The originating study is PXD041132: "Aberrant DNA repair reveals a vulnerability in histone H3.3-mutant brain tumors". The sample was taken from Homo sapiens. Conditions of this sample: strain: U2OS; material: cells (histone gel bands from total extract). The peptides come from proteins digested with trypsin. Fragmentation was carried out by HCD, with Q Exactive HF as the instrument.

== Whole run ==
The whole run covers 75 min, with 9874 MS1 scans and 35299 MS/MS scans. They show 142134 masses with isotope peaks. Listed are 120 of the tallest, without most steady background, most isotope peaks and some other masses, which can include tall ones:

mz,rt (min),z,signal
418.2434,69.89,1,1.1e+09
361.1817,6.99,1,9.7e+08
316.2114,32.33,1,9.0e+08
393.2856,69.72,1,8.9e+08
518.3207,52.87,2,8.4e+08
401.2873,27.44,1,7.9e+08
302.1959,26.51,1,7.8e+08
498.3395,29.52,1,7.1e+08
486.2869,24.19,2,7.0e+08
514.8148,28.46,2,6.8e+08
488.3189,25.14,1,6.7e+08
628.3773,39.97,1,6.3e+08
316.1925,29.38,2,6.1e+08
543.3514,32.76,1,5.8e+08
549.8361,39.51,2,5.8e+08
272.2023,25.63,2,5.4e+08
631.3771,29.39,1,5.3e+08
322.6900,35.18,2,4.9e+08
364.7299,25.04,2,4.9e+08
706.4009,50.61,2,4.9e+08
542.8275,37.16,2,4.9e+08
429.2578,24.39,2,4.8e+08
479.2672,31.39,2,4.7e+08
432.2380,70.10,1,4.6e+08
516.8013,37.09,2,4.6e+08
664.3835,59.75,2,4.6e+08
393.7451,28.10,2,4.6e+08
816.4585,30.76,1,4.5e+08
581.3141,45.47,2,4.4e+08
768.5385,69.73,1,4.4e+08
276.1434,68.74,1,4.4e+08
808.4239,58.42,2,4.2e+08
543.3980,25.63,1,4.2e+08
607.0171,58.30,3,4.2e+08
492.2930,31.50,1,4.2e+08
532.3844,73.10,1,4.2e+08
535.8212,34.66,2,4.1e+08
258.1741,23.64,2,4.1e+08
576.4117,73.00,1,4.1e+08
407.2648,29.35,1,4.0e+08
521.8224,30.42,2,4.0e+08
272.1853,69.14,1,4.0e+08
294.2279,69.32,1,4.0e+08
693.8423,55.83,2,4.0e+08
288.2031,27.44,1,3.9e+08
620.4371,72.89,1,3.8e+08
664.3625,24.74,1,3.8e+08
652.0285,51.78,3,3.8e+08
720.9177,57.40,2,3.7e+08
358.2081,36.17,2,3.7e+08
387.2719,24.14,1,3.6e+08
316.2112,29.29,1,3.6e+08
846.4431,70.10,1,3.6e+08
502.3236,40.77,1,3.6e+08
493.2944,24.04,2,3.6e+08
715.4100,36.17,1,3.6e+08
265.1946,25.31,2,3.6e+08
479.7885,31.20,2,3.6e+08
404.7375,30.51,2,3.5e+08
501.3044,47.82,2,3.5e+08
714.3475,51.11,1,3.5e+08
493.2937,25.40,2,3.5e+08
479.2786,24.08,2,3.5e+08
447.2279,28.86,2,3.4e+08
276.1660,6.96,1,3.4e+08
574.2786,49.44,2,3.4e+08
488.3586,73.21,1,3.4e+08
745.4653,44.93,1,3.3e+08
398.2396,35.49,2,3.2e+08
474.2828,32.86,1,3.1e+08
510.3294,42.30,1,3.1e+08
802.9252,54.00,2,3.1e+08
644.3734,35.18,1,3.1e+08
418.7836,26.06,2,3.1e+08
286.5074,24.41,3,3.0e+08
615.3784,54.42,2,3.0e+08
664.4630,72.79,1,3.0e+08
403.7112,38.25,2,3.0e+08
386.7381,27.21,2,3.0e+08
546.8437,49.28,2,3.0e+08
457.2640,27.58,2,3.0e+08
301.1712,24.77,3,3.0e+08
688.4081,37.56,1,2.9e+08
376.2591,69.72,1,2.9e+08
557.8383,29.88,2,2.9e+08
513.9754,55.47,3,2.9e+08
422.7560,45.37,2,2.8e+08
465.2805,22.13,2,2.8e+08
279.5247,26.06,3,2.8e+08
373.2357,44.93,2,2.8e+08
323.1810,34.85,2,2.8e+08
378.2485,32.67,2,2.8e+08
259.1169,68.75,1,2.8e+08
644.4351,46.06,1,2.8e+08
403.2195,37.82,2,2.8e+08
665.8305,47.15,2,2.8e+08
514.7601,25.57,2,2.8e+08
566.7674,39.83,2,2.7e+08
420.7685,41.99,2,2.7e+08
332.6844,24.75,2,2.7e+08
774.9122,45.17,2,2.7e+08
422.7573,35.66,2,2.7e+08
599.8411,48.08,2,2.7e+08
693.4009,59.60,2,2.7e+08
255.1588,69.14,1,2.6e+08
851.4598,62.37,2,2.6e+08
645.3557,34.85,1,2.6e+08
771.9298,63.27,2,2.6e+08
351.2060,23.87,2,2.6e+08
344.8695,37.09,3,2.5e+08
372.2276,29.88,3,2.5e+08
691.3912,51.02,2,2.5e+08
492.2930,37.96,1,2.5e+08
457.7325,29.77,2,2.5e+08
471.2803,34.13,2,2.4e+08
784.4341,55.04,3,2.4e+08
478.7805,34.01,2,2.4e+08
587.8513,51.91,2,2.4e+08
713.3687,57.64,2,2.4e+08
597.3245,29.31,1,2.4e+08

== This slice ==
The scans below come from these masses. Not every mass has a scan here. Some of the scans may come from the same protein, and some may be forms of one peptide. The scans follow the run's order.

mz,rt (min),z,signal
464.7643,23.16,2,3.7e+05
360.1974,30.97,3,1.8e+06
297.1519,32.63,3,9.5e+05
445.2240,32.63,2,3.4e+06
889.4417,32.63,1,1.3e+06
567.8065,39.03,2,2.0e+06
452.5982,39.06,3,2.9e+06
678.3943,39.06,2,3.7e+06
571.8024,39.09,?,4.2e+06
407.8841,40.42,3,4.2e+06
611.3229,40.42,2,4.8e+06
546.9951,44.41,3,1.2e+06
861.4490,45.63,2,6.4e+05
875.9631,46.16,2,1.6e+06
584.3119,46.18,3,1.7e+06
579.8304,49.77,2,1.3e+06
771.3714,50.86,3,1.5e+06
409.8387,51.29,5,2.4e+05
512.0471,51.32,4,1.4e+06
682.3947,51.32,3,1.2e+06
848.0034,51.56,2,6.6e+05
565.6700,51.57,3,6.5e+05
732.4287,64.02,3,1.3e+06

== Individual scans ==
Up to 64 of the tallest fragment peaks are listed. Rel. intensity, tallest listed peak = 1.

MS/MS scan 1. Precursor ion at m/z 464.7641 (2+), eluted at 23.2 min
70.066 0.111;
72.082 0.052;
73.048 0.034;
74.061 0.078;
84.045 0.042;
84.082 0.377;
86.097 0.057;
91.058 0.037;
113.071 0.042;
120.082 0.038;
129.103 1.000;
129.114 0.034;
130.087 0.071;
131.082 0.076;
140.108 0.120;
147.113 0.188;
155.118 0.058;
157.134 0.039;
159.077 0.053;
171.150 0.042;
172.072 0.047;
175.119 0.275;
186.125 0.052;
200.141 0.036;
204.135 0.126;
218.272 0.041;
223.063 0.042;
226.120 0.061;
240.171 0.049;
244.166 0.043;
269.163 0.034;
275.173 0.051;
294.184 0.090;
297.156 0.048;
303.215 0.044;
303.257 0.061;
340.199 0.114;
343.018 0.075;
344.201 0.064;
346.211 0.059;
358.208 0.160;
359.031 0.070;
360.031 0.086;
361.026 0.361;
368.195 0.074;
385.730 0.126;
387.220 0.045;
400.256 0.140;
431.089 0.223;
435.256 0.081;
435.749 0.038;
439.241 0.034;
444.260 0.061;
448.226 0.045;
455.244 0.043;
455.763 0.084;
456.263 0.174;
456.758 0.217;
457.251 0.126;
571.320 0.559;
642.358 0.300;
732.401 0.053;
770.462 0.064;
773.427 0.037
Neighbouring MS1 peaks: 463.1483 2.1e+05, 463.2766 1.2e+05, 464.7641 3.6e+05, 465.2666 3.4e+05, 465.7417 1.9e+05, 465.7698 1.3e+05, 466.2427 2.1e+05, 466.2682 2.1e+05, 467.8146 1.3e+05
Ion assignments:
y1: 147.11
y2: 204.14
y3: 275.17
y4: 346.21
y6: 571.32
y7: 642.36
y8: 770.46
y8(2+): 385.73
b2: 159.08
b4: 358.21
y1-H2O: 129.10
y1-NH3: 130.09
y2-H2O: 186.13
b3-H2O: 269.16
b4-H2O: 340.20
a2: 131.08
precursor-H2O(2+): 455.76
APQ internal: 297.16
APQA internal: 368.20
P immonium: 70.07
T immonium: 74.06
Q-NH3 immonium: 84.05
K-NH3 immonium: 84.08
ID: GTKAPQAAGK
Assignment confidence: confident, 99%
Lower-ranked matches: none in contention
From: Obg-like ATPase 1 (OLA1, Q9NTK5)

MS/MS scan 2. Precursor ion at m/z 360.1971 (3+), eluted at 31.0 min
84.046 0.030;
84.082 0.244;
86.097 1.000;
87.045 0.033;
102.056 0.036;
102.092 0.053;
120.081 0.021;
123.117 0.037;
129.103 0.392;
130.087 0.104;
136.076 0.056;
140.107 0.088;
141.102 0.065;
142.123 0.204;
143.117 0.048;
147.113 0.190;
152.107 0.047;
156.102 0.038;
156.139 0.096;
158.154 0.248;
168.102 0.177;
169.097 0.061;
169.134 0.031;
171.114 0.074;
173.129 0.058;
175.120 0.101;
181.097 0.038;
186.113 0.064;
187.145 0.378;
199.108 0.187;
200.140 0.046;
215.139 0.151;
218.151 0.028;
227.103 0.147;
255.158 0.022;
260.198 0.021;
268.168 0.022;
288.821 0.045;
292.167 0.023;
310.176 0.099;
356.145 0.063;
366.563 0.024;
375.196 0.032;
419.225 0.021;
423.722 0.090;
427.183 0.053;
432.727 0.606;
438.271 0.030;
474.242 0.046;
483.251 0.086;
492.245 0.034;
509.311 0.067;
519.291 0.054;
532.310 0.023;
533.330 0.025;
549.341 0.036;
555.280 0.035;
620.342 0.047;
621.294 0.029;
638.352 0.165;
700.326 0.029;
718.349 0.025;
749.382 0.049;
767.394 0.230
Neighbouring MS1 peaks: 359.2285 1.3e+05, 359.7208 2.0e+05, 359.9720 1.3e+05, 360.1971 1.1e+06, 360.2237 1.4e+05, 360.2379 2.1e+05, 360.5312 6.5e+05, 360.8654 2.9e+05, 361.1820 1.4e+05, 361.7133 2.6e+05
Ion assignments:
y1: 147.11
y2: 310.18
y3: 438.27
y4: 509.31
y4(2+): 255.16
y5: 638.35
y6: 767.39
y7(2+): 432.73
y7(3+): 288.82
y8(2+): 483.25
b2: 215.14
y1-H2O: 129.10
y1-NH3: 130.09
y2-H2O: 292.17
y5-H2O: 620.34
y6-H2O: 749.38
y6-H2O(2+): 375.20
y7-H2O(2+): 423.72
y8-H2O(2+): 474.24
a2: 187.15
TP-CO internal: 171.11
TP-H2O internal: 181.10
TP internal: 199.11
AK internal: 200.14
PE internal: 227.10
PEE internal: 356.15
PEEA internal: 427.18
EAKY internal: 492.25
PEEAK internal: 555.28
E-H2O immonium: 84.05
K-NH3 immonium: 84.08
L/I immonium: 86.10
E immonium: 102.06
Y immonium: 136.08
ID: ITPEEAKYK
Assignment confidence: confident, 99%
Lower-ranked matches: none in contention
From: Small ribosomal subunit protein eS4, X isoform (RPS4X, P62701)

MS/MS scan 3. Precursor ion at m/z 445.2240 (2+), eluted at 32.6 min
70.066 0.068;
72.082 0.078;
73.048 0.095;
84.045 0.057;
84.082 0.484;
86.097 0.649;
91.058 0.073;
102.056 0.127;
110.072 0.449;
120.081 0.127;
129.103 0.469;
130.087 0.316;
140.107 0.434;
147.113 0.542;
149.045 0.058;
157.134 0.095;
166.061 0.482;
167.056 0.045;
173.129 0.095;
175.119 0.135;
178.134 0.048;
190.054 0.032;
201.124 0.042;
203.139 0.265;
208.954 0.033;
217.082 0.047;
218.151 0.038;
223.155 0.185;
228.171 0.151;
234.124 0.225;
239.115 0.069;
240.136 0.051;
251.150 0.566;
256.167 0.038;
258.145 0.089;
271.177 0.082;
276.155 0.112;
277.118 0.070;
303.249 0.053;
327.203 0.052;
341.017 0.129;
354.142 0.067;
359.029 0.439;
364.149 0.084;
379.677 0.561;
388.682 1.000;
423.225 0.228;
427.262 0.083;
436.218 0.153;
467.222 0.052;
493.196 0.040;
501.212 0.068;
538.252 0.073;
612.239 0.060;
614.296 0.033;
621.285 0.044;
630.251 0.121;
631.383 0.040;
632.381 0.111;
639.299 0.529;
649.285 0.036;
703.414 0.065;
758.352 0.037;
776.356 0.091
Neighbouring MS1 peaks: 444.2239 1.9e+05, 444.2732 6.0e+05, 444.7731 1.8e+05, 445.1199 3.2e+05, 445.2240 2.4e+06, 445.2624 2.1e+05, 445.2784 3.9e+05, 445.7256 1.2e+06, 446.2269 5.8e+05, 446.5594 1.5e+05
Ion assignments:
y1: 147.11
y2: 276.16
y3: 423.23
y4: 538.25
y5: 639.30
y6: 776.36
y6(2+): 388.68
b2: 251.15
b4: 467.22
b5: 614.30
y1-H2O: 129.10
y1-NH3: 130.09
y2-H2O: 258.15
y5-H2O: 621.29
y6-H2O: 758.35
y6-H2O(2+): 379.68
a2: 223.16
precursor-H2O(2+): 436.22
TD internal: 217.08
HT internal: 239.12
FE internal: 277.12
HTD internal: 354.14
TDF internal: 364.15
TDFE internal: 493.20
HTDF internal: 501.21
E-H2O immonium: 84.05
K-NH3 immonium: 84.08
L/I immonium: 86.10
E immonium: 102.06
H immonium: 110.07
F immonium: 120.08
ID: IHTDFEK
Assignment confidence: confident, 99%
Lower-ranked matches: none in contention
From: Obg-like ATPase 1 (OLA1, Q9NTK5)

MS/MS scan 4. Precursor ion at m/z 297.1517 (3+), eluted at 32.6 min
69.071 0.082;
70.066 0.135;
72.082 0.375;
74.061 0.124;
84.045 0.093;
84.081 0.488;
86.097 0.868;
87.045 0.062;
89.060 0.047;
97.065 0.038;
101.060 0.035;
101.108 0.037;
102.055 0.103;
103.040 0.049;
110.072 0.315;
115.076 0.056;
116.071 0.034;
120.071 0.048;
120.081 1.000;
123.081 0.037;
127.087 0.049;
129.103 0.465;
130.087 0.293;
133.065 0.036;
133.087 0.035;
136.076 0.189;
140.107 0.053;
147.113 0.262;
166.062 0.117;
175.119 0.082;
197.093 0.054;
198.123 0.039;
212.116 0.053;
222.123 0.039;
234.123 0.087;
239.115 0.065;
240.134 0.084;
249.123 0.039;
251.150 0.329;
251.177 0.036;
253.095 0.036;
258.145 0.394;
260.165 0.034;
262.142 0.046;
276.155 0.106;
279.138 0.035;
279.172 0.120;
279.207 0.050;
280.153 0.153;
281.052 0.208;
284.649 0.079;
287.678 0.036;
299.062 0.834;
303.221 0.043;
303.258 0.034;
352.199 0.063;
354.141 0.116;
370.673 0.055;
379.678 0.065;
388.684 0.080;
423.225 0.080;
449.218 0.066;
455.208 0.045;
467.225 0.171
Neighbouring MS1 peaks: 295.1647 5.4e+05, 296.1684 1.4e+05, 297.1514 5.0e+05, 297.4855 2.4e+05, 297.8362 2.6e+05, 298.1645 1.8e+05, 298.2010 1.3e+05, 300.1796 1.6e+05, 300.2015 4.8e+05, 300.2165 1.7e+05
The same neutral mass as scan 3, in a different charge state and at about the same time. Recurring here: scan 3's b2, b4, y1, y2, y3 and y6(2+).
Ion assignments:
y1: 147.11
y1(2+): 74.06
y2: 276.16
y3: 423.23
y3(2+): 212.12
y6(2+): 388.68
b2: 251.15
b3: 352.20
b4: 467.23
y1-H2O: 129.10
y1-NH3: 130.09
y2-H2O: 258.15
y6-H2O(2+): 379.68
b4-H2O: 449.22
HT internal: 239.12
HTD internal: 354.14
E-H2O immonium: 84.05
K-NH3 immonium: 84.08
L/I immonium: 86.10
K immonium: 101.11
E immonium: 102.06
H immonium: 110.07
F immonium: 120.08
ID: IHTDFEK
Assignment confidence: confident, 99%
Lower-ranked matches: none in contention
From: Obg-like ATPase 1 (OLA1, Q9NTK5)

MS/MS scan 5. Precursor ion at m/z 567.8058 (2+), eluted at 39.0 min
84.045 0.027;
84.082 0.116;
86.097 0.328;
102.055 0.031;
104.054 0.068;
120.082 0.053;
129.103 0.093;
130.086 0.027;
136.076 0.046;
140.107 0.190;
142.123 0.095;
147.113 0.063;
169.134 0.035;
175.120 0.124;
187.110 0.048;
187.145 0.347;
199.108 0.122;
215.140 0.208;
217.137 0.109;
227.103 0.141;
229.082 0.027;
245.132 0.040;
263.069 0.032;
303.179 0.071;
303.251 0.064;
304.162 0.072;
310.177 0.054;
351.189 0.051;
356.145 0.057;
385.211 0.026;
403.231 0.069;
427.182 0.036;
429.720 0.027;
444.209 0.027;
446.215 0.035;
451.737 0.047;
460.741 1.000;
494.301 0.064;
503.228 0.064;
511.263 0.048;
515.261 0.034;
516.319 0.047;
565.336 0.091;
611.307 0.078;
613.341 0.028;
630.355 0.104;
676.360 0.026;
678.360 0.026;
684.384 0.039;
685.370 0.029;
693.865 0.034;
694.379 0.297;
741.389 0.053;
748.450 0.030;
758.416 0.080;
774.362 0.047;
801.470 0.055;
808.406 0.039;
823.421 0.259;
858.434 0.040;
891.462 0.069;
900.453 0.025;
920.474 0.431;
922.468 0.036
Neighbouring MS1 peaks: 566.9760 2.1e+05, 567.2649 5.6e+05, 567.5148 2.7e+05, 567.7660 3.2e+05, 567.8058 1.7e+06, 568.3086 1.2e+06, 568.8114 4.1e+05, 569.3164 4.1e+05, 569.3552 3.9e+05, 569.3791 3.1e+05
Against scan 2, this peptide measures about 56.03 Da heavier. The peaks in common include that scan's b2, y1 and y2. Shifted by that mass, divided by the ion's charge: that scan's y3 to 494.30, y4 to 565.34, y5 to 694.38, y6 to 823.42, y7(2+) to 460.74.
Ion assignments:
y1: 147.11
y2: 310.18
y3: 494.30
y4: 565.34
y5: 694.38
y6: 823.42
y7: 920.47
y7(2+): 460.74
y8(2+): 511.26
b2: 215.14
y1-H2O: 129.10
y1-NH3: 130.09
y7-H2O(2+): 451.74
b7-NH3: 808.41
a2: 187.15
TP internal: 199.11
PE internal: 227.10
PEE internal: 356.15
EAK[Propionyl] internal: 385.21
PEEA internal: 427.18
PEEAK[Propionyl] internal: 611.31
E-H2O immonium: 84.05
K-NH3 immonium: 84.08
L/I immonium: 86.10
E immonium: 102.06
Y immonium: 136.08
ID: ITPEEAK[Propionyl]YK
Assignment confidence: probable, 90%
Lower-ranked matches: none in contention
From: Small ribosomal subunit protein eS4, X isoform (RPS4X, P62701)

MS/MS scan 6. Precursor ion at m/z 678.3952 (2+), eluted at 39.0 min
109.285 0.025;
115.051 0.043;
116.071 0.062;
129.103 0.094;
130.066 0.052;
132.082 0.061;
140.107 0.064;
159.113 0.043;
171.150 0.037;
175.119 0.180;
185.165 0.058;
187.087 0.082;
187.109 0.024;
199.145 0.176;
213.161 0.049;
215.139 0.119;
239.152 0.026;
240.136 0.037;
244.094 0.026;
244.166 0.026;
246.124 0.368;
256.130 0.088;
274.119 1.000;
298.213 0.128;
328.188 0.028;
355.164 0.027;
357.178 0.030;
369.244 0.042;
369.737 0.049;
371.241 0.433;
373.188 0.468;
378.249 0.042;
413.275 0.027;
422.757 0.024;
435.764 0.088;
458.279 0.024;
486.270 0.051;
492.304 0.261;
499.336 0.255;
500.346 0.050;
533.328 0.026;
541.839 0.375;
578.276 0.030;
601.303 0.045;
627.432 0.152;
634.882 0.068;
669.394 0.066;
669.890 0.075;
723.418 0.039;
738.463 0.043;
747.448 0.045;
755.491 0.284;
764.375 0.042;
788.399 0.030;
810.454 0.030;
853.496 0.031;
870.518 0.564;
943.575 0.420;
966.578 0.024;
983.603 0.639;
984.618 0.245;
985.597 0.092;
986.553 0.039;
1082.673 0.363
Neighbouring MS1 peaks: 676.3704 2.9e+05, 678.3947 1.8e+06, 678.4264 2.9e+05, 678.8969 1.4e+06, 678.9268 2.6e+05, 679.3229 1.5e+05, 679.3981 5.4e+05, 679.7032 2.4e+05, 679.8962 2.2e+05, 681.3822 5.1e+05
Ion assignments:
y1: 175.12
y3: 371.24
y4: 499.34
y5: 627.43
y6: 755.49
y6(2+): 378.25
y7: 870.52
y7(2+): 435.76
y8: 983.60
y8(2+): 492.30
y9: 1082.67
y9(2+): 541.84
y10(2+): 634.88
b2: 274.12
b3: 373.19
b4: 486.27
b5: 601.30
y6-NH3: 738.46
y6-NH3(2+): 369.74
y7-NH3: 853.50
y8-NH3: 966.58
y9-NH3(2+): 533.33
a2: 246.12
a4: 458.28
precursor-H2O(2+): 669.39
VI-CO internal: 185.17
VI internal: 213.16
DQ internal: 244.09
VID internal: 328.19
IDQ internal: 357.18
ID: SWVIDQKKPVR
Assignment confidence: confident, 99%
Lower-ranked matches: none in contention
From: Obg-like ATPase 1 (OLA1, Q9NTK5)

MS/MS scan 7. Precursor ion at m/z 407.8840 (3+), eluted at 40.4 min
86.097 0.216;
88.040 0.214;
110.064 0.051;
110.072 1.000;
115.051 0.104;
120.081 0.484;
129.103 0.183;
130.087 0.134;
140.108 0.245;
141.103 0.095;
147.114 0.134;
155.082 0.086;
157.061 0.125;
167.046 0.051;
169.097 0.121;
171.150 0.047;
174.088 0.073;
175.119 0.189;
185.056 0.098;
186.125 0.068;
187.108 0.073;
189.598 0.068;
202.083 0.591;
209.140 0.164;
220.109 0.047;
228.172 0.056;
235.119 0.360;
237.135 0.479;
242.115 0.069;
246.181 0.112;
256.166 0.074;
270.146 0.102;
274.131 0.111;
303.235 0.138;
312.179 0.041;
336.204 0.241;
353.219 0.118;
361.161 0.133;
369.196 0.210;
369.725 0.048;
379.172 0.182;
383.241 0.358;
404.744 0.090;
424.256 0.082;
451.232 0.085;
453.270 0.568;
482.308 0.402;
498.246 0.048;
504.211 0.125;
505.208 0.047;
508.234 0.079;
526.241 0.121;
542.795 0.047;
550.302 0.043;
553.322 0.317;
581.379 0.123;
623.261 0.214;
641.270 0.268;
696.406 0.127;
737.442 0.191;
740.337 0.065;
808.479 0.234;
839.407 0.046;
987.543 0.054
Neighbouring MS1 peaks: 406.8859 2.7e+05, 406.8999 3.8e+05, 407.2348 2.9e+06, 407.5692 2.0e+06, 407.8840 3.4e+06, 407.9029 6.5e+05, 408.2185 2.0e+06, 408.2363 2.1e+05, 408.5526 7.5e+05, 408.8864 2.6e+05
Ion assignments:
y1: 147.11
y2: 246.18
y3: 383.24
y4: 482.31
y5: 581.38
y6: 696.41
y10(2+): 542.80
b2: 235.12
b4: 379.17
b5: 526.24
b6: 641.27
b7: 740.34
b8: 839.41
y1-H2O: 129.10
y1-NH3: 130.09
y2-H2O: 228.17
b3-H2O: 274.13
b4-H2O: 361.16
b5-H2O: 508.23
b6-H2O: 623.26
a5: 498.25
PG internal: 155.08
VH-CO internal: 209.14
VH internal: 237.14
PGS internal: 242.12
VVH internal: 336.20
DVVH internal: 451.23
PGSFD internal: 504.21
D immonium: 88.04
H immonium: 110.07
F immonium: 120.08
ID: HPGSFDVVHVK
Assignment confidence: confident, 99%
Lower-ranked matches: none in contention
From: Small ribosomal subunit protein eS4, X isoform (RPS4X, P62701) (or a close relative)

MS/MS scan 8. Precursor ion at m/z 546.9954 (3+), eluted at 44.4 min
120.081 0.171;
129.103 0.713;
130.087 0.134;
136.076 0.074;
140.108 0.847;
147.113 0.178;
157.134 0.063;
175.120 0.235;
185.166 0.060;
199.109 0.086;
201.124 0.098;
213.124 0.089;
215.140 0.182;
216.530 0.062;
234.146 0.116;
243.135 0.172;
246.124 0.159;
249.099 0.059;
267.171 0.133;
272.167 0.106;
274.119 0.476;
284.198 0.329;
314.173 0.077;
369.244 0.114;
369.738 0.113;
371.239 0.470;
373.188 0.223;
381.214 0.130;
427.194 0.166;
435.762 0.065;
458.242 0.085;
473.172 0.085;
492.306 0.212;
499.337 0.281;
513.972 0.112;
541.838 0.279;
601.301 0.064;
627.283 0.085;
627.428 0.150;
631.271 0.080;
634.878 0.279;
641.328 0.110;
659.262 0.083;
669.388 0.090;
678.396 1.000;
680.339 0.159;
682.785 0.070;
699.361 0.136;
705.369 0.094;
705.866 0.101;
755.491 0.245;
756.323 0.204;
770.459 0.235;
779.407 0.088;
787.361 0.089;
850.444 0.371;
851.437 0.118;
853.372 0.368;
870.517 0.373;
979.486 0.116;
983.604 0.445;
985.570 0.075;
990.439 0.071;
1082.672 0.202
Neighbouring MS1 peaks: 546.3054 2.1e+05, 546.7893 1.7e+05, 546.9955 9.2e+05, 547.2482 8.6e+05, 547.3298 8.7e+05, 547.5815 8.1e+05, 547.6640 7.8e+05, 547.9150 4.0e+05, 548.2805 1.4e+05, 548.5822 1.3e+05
Against scan 6, the neutral mass is about 283.19 Da heavier. Shared peaks include scan 6's y5, y6, y7, y7(2+), y8, y8(2+), y9 and y9(2+).
Ion assignments:
y1: 175.12
y3: 371.24
y4: 499.34
y5: 627.43
y6: 755.49
y7: 870.52
y7(2+): 435.76
y8: 983.60
y8(2+): 492.31
y9: 1082.67
y9(2+): 541.84
y11(2+): 678.40
y12(2+): 770.46
y12(3+): 513.97
b2: 284.20
b10(2+): 634.88
y6-NH3(2+): 369.74
y11-H2O(2+): 669.39
b2-NH3: 267.17
SW-CO internal: 246.12
SW internal: 274.12
SWV internal: 373.19
K[Propionyl]SW internal: 458.24
ID: VK[Propionyl]SWVIDQKKPVR
Assignment confidence: probable, 90%
Lower-ranked matches: none in contention
From: Obg-like ATPase 1 (OLA1, Q9NTK5)

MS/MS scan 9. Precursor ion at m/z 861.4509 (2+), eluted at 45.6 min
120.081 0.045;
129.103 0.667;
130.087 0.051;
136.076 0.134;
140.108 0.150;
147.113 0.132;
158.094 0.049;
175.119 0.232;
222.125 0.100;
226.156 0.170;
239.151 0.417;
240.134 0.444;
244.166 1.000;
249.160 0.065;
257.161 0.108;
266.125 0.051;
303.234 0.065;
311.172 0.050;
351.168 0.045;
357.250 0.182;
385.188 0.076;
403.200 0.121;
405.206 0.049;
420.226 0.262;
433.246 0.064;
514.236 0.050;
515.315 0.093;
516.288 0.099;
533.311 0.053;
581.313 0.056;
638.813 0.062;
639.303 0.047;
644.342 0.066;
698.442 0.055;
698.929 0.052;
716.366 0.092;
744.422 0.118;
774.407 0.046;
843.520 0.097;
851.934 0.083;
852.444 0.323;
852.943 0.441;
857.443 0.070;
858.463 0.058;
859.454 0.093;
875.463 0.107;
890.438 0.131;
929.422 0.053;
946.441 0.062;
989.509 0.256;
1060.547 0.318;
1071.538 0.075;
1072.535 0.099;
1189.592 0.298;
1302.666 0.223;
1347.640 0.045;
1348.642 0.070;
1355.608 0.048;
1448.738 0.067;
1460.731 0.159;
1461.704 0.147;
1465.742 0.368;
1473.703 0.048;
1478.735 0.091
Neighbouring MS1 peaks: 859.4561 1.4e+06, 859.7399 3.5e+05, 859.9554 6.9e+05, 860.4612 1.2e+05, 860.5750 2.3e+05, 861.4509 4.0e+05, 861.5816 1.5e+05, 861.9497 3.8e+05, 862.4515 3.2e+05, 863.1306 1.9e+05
Ion assignments:
y1: 147.11
y2: 244.17
y3: 357.25
y5: 515.32
y7: 744.42
y8: 875.46
y9: 989.51
y10: 1060.55
y11: 1189.59
y12: 1302.67
y13: 1465.74
b2: 257.16
b3: 420.23
b4: 533.31
b13: 1478.74
y1-H2O: 129.10
y1-NH3: 130.09
y2-H2O: 226.16
b2-H2O: 239.15
b2-NH3: 240.13
b3-NH3: 403.20
b4-NH3: 516.29
b5-H2O: 644.34
b6-NH3: 716.37
b11-NH3(2+): 639.30
b12-H2O: 1347.64
b13-H2O: 1460.73
b13-NH3: 1461.70
precursor-H2O(2+): 852.44
precursor-NH3(2+): 852.94
Y immonium: 136.08
b12-H2O+i: 1348.64
ID: QKYLEANMTQSALPK
Assignment confidence: confident, 99%
Lower-ranked matches: none in contention
From: Obg-like ATPase 1 (OLA1, Q9NTK5)

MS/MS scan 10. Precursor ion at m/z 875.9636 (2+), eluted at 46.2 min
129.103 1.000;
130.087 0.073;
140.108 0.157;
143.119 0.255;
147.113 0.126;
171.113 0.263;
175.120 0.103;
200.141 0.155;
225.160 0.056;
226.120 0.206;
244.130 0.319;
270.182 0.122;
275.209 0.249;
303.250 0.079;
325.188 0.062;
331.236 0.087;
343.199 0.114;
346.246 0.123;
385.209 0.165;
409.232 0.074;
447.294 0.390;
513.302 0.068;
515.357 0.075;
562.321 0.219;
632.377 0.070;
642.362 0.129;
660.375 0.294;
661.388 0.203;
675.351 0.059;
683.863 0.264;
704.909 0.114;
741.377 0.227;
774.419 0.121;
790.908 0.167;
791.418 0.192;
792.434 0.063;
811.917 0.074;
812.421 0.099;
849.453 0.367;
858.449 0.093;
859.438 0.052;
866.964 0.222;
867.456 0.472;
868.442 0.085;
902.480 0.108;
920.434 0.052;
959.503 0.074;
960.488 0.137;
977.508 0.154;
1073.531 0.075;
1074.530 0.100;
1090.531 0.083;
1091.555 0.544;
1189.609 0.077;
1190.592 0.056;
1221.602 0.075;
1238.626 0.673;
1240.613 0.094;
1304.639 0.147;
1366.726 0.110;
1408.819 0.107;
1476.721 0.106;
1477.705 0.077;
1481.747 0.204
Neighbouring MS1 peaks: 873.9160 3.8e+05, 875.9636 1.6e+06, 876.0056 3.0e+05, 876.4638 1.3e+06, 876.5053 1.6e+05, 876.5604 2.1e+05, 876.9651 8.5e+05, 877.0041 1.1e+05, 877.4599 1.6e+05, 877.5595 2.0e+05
Ion assignments:
y1: 147.11
y2: 275.21
y3: 346.25
y4: 447.29
y5: 562.32
y6: 661.39
y7: 792.43
y8: 849.45
y9: 977.51
y10: 1091.56
y11: 1238.63
y12: 1366.73
y12(2+): 683.86
y13: 1481.75
y13(2+): 741.38
y14(2+): 790.91
b2: 171.11
b3: 270.18
b4: 385.21
b5: 513.30
b6: 660.38
b7: 774.42
b8: 902.48
b9: 959.50
b10: 1090.53
b11: 1189.61
b12: 1304.64
b14: 1476.72
y1-H2O: 129.10
y1-NH3: 130.09
y9-NH3: 960.49
y10-NH3: 1074.53
y11-NH3: 1221.60
y12-NH3(2+): 675.35
b6-H2O: 642.36
a2: 143.12
a6: 632.38
precursor-H2O(2+): 866.96
precursor-NH3(2+): 867.46
AK internal: 200.14
DK internal: 244.13
VDK internal: 343.20
ID: GLVDKFNQGMVDTAKK
Assignment confidence: confident, 99%
Lower-ranked matches: none in contention
From: Protein disulfide isomerase CRELD2 (CRELD2, Q6UXH1)

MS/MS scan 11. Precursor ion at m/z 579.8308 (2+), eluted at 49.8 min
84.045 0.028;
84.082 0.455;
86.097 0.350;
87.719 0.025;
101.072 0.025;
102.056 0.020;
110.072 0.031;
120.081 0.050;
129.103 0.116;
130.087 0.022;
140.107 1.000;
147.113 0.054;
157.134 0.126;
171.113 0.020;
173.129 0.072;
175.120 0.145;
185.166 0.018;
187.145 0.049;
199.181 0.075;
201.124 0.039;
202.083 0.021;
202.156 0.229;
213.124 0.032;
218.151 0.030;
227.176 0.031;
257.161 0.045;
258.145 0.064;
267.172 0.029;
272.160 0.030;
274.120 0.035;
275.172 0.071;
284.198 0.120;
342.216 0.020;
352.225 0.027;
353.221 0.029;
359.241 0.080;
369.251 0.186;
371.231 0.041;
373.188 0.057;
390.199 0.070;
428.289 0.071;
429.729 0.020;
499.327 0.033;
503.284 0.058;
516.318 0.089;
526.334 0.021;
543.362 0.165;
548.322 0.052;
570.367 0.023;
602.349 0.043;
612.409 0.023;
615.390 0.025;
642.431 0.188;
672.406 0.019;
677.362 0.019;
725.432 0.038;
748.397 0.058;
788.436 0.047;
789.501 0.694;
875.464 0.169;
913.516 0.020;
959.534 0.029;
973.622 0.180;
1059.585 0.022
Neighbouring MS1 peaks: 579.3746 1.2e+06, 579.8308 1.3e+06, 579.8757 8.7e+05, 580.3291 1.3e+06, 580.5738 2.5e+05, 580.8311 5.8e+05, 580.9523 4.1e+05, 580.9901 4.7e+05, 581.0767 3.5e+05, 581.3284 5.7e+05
Compared with scan 8, the neutral mass is about 480.32 Da lighter. The peaks in common include scan 8's b2. Shifted by that mass: that scan's y5 to 147.11 (y1 here), y6 to 275.17 (y2 here), y7 to 390.20 (y3 here), y8 to 503.28 (y4 here), y9 to 602.35 (y5 here).
Ion assignments:
y1: 147.11
y2: 275.17
y3: 390.20
y4: 503.28
y5: 602.35
y6: 788.44
y7: 875.46
y8: 1059.59
b2: 284.20
b3: 371.23
y1-H2O: 129.10
y1-NH3: 130.09
y2-H2O: 257.16
y2-NH3: 258.15
b2-NH3: 267.17
b3-H2O: 353.22
Q-NH3 immonium: 84.05
K-NH3 immonium: 84.08
L/I immonium: 86.10
Q immonium: 101.07
ID: VK[Propionyl]SWVIDQK
Assignment confidence: probable, 90%
Lower-ranked matches: none in contention
From: Obg-like ATPase 1 (OLA1, Q9NTK5)

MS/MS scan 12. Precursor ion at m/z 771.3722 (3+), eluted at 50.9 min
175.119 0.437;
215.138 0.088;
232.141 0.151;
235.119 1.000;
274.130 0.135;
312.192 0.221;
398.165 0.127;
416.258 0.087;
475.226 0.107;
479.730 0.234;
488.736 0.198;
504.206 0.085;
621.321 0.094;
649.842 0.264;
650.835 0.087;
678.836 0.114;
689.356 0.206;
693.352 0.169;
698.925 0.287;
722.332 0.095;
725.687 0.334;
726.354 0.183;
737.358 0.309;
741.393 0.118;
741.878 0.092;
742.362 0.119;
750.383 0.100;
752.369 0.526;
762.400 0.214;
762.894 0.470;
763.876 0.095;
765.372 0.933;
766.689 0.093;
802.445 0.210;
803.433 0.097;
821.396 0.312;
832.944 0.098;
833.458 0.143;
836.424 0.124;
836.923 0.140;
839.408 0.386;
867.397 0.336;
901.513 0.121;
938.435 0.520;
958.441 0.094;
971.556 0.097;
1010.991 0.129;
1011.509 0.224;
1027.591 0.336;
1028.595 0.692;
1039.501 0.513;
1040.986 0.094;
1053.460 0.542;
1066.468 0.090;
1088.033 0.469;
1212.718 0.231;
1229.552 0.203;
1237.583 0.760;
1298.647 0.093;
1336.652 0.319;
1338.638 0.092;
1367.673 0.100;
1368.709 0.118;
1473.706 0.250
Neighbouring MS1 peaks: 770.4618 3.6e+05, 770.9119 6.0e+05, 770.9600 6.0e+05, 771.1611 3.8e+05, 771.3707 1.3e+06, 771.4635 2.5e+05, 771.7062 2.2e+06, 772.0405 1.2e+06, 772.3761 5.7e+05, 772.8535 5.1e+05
Ion assignments:
y1: 175.12
y7: 752.37
y11: 1237.58
y12: 1336.65
y13: 1473.71
y13(2+): 737.36
y15(2+): 836.42
y18(2+): 1010.99
y19(2+): 1039.50
y20(2+): 1088.03
y20(3+): 725.69
b2: 235.12
b8: 839.41
b9(2+): 488.74
b3-H2O: 274.13
b7-H2O: 722.33
b8-H2O: 821.40
b9-H2O: 958.44
b9-H2O(2+): 479.73
precursor-H2O(3+): 765.37
PGSFD internal: 504.21
y15(2+)+i: 836.92
ID: HPGSFDVVHVK[Carbamidomethyl]DANGNSFATR
Assignment confidence: unlikely, 35%
Lower-ranked matches: none in contention
From: Small ribosomal subunit protein eS4, X isoform (RPS4X, P62701) (or a close relative), if the peptide is right

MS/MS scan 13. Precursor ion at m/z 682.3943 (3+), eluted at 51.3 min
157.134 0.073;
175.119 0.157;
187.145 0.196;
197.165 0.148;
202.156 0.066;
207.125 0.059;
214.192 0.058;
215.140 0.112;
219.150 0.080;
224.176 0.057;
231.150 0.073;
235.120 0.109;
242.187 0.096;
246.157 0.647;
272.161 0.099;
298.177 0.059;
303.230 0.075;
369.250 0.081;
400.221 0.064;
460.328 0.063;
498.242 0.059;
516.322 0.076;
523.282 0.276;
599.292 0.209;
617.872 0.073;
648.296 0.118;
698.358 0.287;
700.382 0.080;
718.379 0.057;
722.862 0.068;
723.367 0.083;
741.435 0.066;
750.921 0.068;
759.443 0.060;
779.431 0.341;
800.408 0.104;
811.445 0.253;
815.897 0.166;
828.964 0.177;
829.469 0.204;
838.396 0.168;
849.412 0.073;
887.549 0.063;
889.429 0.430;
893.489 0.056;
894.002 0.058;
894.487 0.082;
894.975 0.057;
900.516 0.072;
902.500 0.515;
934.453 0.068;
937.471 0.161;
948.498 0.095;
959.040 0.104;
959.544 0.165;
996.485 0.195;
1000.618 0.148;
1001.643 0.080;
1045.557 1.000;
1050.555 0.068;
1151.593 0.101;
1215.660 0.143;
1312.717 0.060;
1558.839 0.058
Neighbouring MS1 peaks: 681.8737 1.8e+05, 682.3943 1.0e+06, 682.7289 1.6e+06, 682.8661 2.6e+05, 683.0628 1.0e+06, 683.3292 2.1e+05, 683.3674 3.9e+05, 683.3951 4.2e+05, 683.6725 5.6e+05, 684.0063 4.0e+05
Ion assignments:
y1: 175.12
y2: 246.16
y4: 498.24
y5: 599.29
y6: 698.36
y7: 811.45
y8: 948.50
y9: 1045.56
y9(2+): 523.28
y11: 1215.66
y13(2+): 750.92
y14(2+): 779.43
y15(2+): 828.96
y16(2+): 902.50
y17(2+): 959.04
b2: 242.19
b9: 1000.62
b11(2+): 617.87
b16(2+): 900.52
y16-H2O(2+): 893.49
b2-H2O: 224.18
a2: 214.19
PH-CO internal: 207.13
PH internal: 235.12
GTK[Propionyl]G internal: 400.22
y15(2+)+i: 829.47
y17(2+)+i: 959.54
ID: KIFVGTK[Propionyl]GIPHLVTHDAR
Assignment confidence: probable, 90%
Lower-ranked matches: none in contention
From: Small ribosomal subunit protein eS4, X isoform (RPS4X, P62701)

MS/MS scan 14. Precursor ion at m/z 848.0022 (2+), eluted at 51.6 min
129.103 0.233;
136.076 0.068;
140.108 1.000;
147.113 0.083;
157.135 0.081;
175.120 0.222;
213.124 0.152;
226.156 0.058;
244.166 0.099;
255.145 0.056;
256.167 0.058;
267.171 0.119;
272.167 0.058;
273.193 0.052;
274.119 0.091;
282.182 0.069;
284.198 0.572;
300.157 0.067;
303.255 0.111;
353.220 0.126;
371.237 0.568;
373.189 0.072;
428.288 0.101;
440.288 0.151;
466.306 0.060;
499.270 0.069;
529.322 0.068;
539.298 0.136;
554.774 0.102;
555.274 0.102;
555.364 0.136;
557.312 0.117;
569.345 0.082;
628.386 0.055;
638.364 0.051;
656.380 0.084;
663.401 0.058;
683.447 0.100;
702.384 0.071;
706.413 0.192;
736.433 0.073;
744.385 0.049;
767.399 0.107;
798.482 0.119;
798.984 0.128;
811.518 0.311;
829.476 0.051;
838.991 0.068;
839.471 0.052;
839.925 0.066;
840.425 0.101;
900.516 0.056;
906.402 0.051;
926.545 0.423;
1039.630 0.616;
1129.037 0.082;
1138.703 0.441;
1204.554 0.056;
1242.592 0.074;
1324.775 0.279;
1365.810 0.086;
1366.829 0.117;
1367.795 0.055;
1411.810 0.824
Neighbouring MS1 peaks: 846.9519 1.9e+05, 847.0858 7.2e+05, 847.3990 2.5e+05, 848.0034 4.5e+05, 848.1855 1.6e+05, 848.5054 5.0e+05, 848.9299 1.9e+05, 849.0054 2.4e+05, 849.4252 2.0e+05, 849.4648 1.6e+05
Against scan 8, this peptide measures about 56.03 Da heavier. Shared peaks include scan 8's b2 and y1. Shifted by that mass: scan 8's y4 to 555.36, y6 to 811.52, y7 to 926.55, y8 to 1039.63, y9 to 1138.70.
Ion assignments:
y1: 175.12
y4: 555.36
y6: 811.52
y7: 926.55
y8: 1039.63
y9: 1138.70
y11: 1411.81
y11(2+): 706.41
b2: 284.20
b4: 557.31
b5: 656.38
b10: 1324.78
b2-NH3: 267.17
b3-H2O: 353.22
b4-H2O: 539.30
b5-H2O: 638.36
a5: 628.39
SW internal: 274.12
K[Propionyl]P internal: 282.18
SWV internal: 373.19
ID: VK[Propionyl]SWVIDQKK[Propionyl]PVR
Assignment confidence: probable, 90%
Lower-ranked matches: none in contention
From: Obg-like ATPase 1 (OLA1, Q9NTK5)

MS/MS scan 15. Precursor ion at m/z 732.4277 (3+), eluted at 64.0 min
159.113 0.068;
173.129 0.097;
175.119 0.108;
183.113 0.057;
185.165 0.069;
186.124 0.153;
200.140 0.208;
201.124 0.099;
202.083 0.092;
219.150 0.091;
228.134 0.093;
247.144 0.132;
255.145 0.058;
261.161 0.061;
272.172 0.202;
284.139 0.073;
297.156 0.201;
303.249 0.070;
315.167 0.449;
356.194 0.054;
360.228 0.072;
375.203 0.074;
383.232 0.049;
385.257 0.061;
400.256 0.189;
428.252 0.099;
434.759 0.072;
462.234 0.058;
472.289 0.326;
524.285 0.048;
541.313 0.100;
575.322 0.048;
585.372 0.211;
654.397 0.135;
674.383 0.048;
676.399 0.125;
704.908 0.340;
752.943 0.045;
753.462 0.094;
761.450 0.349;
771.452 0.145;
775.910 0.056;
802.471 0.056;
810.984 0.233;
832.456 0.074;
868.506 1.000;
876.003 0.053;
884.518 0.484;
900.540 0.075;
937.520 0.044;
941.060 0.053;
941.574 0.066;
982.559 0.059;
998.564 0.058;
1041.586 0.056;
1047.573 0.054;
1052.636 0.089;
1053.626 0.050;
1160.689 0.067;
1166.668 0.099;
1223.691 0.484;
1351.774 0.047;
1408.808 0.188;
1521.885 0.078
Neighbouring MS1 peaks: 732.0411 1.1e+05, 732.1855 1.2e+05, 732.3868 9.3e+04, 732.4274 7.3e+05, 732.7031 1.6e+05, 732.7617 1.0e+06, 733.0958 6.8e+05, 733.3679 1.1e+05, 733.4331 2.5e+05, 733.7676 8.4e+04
Ion assignments:
y1: 175.12
y2: 272.17
y3: 385.26
y4: 472.29
y5: 585.37
y6: 771.45
y7: 868.51
y7(2+): 434.76
y8: 1052.64
y9: 1166.67
y10: 1223.69
y11: 1351.77
y11(2+): 676.40
y12: 1408.81
y12(2+): 704.91
y13: 1521.89
y13(2+): 761.45
y14(2+): 810.98
y15(2+): 884.52
y16(2+): 941.06
b2: 201.12
b3: 315.17
b4: 428.25
b5: 575.32
b6: 674.38
y2-NH3: 255.15
y4-NH3(2+): 228.13
y13-NH3(2+): 752.94
y14-NH3(2+): 802.47
y15-NH3(2+): 876.00
b2-H2O: 183.11
b3-H2O: 297.16
a2: 173.13
a4: 400.26
GK internal: 186.12
SN internal: 202.08
FV-CO internal: 219.15
FV internal: 247.14
IF internal: 261.16
PW internal: 284.14
GNK[Propionyl] internal: 356.19
IFV internal: 360.23
NIF internal: 375.20
SNIF internal: 462.23
ID: LSNIFVIGKGNK[Propionyl]PWISLPR
Assignment confidence: probable, 90%
Lower-ranked matches: none in contention
From: Small ribosomal subunit protein eS4, X isoform (RPS4X, P62701)

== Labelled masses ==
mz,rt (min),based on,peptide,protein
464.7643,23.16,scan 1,GTKAPQAAGK,OLA1
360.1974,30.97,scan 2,ITPEEAKYK,RPS4X
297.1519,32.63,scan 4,IHTDFEK,OLA1
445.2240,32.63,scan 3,IHTDFEK,OLA1
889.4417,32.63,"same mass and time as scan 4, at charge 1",IHTDFEK,OLA1
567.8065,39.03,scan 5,ITPEEAK[Propionyl]YK,RPS4X
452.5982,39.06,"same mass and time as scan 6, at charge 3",SWVIDQKKPVR,OLA1
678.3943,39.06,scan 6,SWVIDQKKPVR,OLA1
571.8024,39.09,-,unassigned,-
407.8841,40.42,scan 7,HPGSFDVVHVK,RPS4X (or a close relative)
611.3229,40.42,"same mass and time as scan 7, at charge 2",HPGSFDVVHVK,RPS4X (or a close relative)
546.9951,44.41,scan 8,VK[Propionyl]SWVIDQKKPVR,OLA1
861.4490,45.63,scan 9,QKYLEANMTQSALPK,OLA1
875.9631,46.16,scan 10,GLVDKFNQGMVDTAKK,CRELD2
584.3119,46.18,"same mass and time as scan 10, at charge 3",GLVDKFNQGMVDTAKK,CRELD2
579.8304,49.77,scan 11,VK[Propionyl]SWVIDQK,OLA1
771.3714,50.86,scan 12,HPGSFDVVHVK[Carbamidomethyl]DANGNSFATR (only a guess),"RPS4X (or a close relative), if the peptide is right"
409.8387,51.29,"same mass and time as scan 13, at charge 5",KIFVGTK[Propionyl]GIPHLVTHDAR,RPS4X
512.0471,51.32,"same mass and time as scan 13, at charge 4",KIFVGTK[Propionyl]GIPHLVTHDAR,RPS4X
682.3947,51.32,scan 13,KIFVGTK[Propionyl]GIPHLVTHDAR,RPS4X
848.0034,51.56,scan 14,VK[Propionyl]SWVIDQKK[Propionyl]PVR,OLA1
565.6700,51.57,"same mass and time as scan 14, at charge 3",VK[Propionyl]SWVIDQKK[Propionyl]PVR,OLA1
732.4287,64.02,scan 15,LSNIFVIGKGNK[Propionyl]PWISLPR,RPS4X

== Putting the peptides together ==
- Scans 1, 3, 4, 6, 8, 9, 11 and 14: 6 peptides of Obg-like ATPase 1 (OLA1, Q9NTK5). These scans cover residues 189-201, 280-294 and 324-340 of its 396 residues.
- Scans 2, 5, 7, 13 and 15: 4 peptides of Small ribosomal subunit protein eS4, X isoform (RPS4X, P62701). These scans cover residues 114-122, 128-145, 201-211 and 222-240 of its 263 residues. 1 of the peptides could also come from a close relative. Scan 12 may belong here too.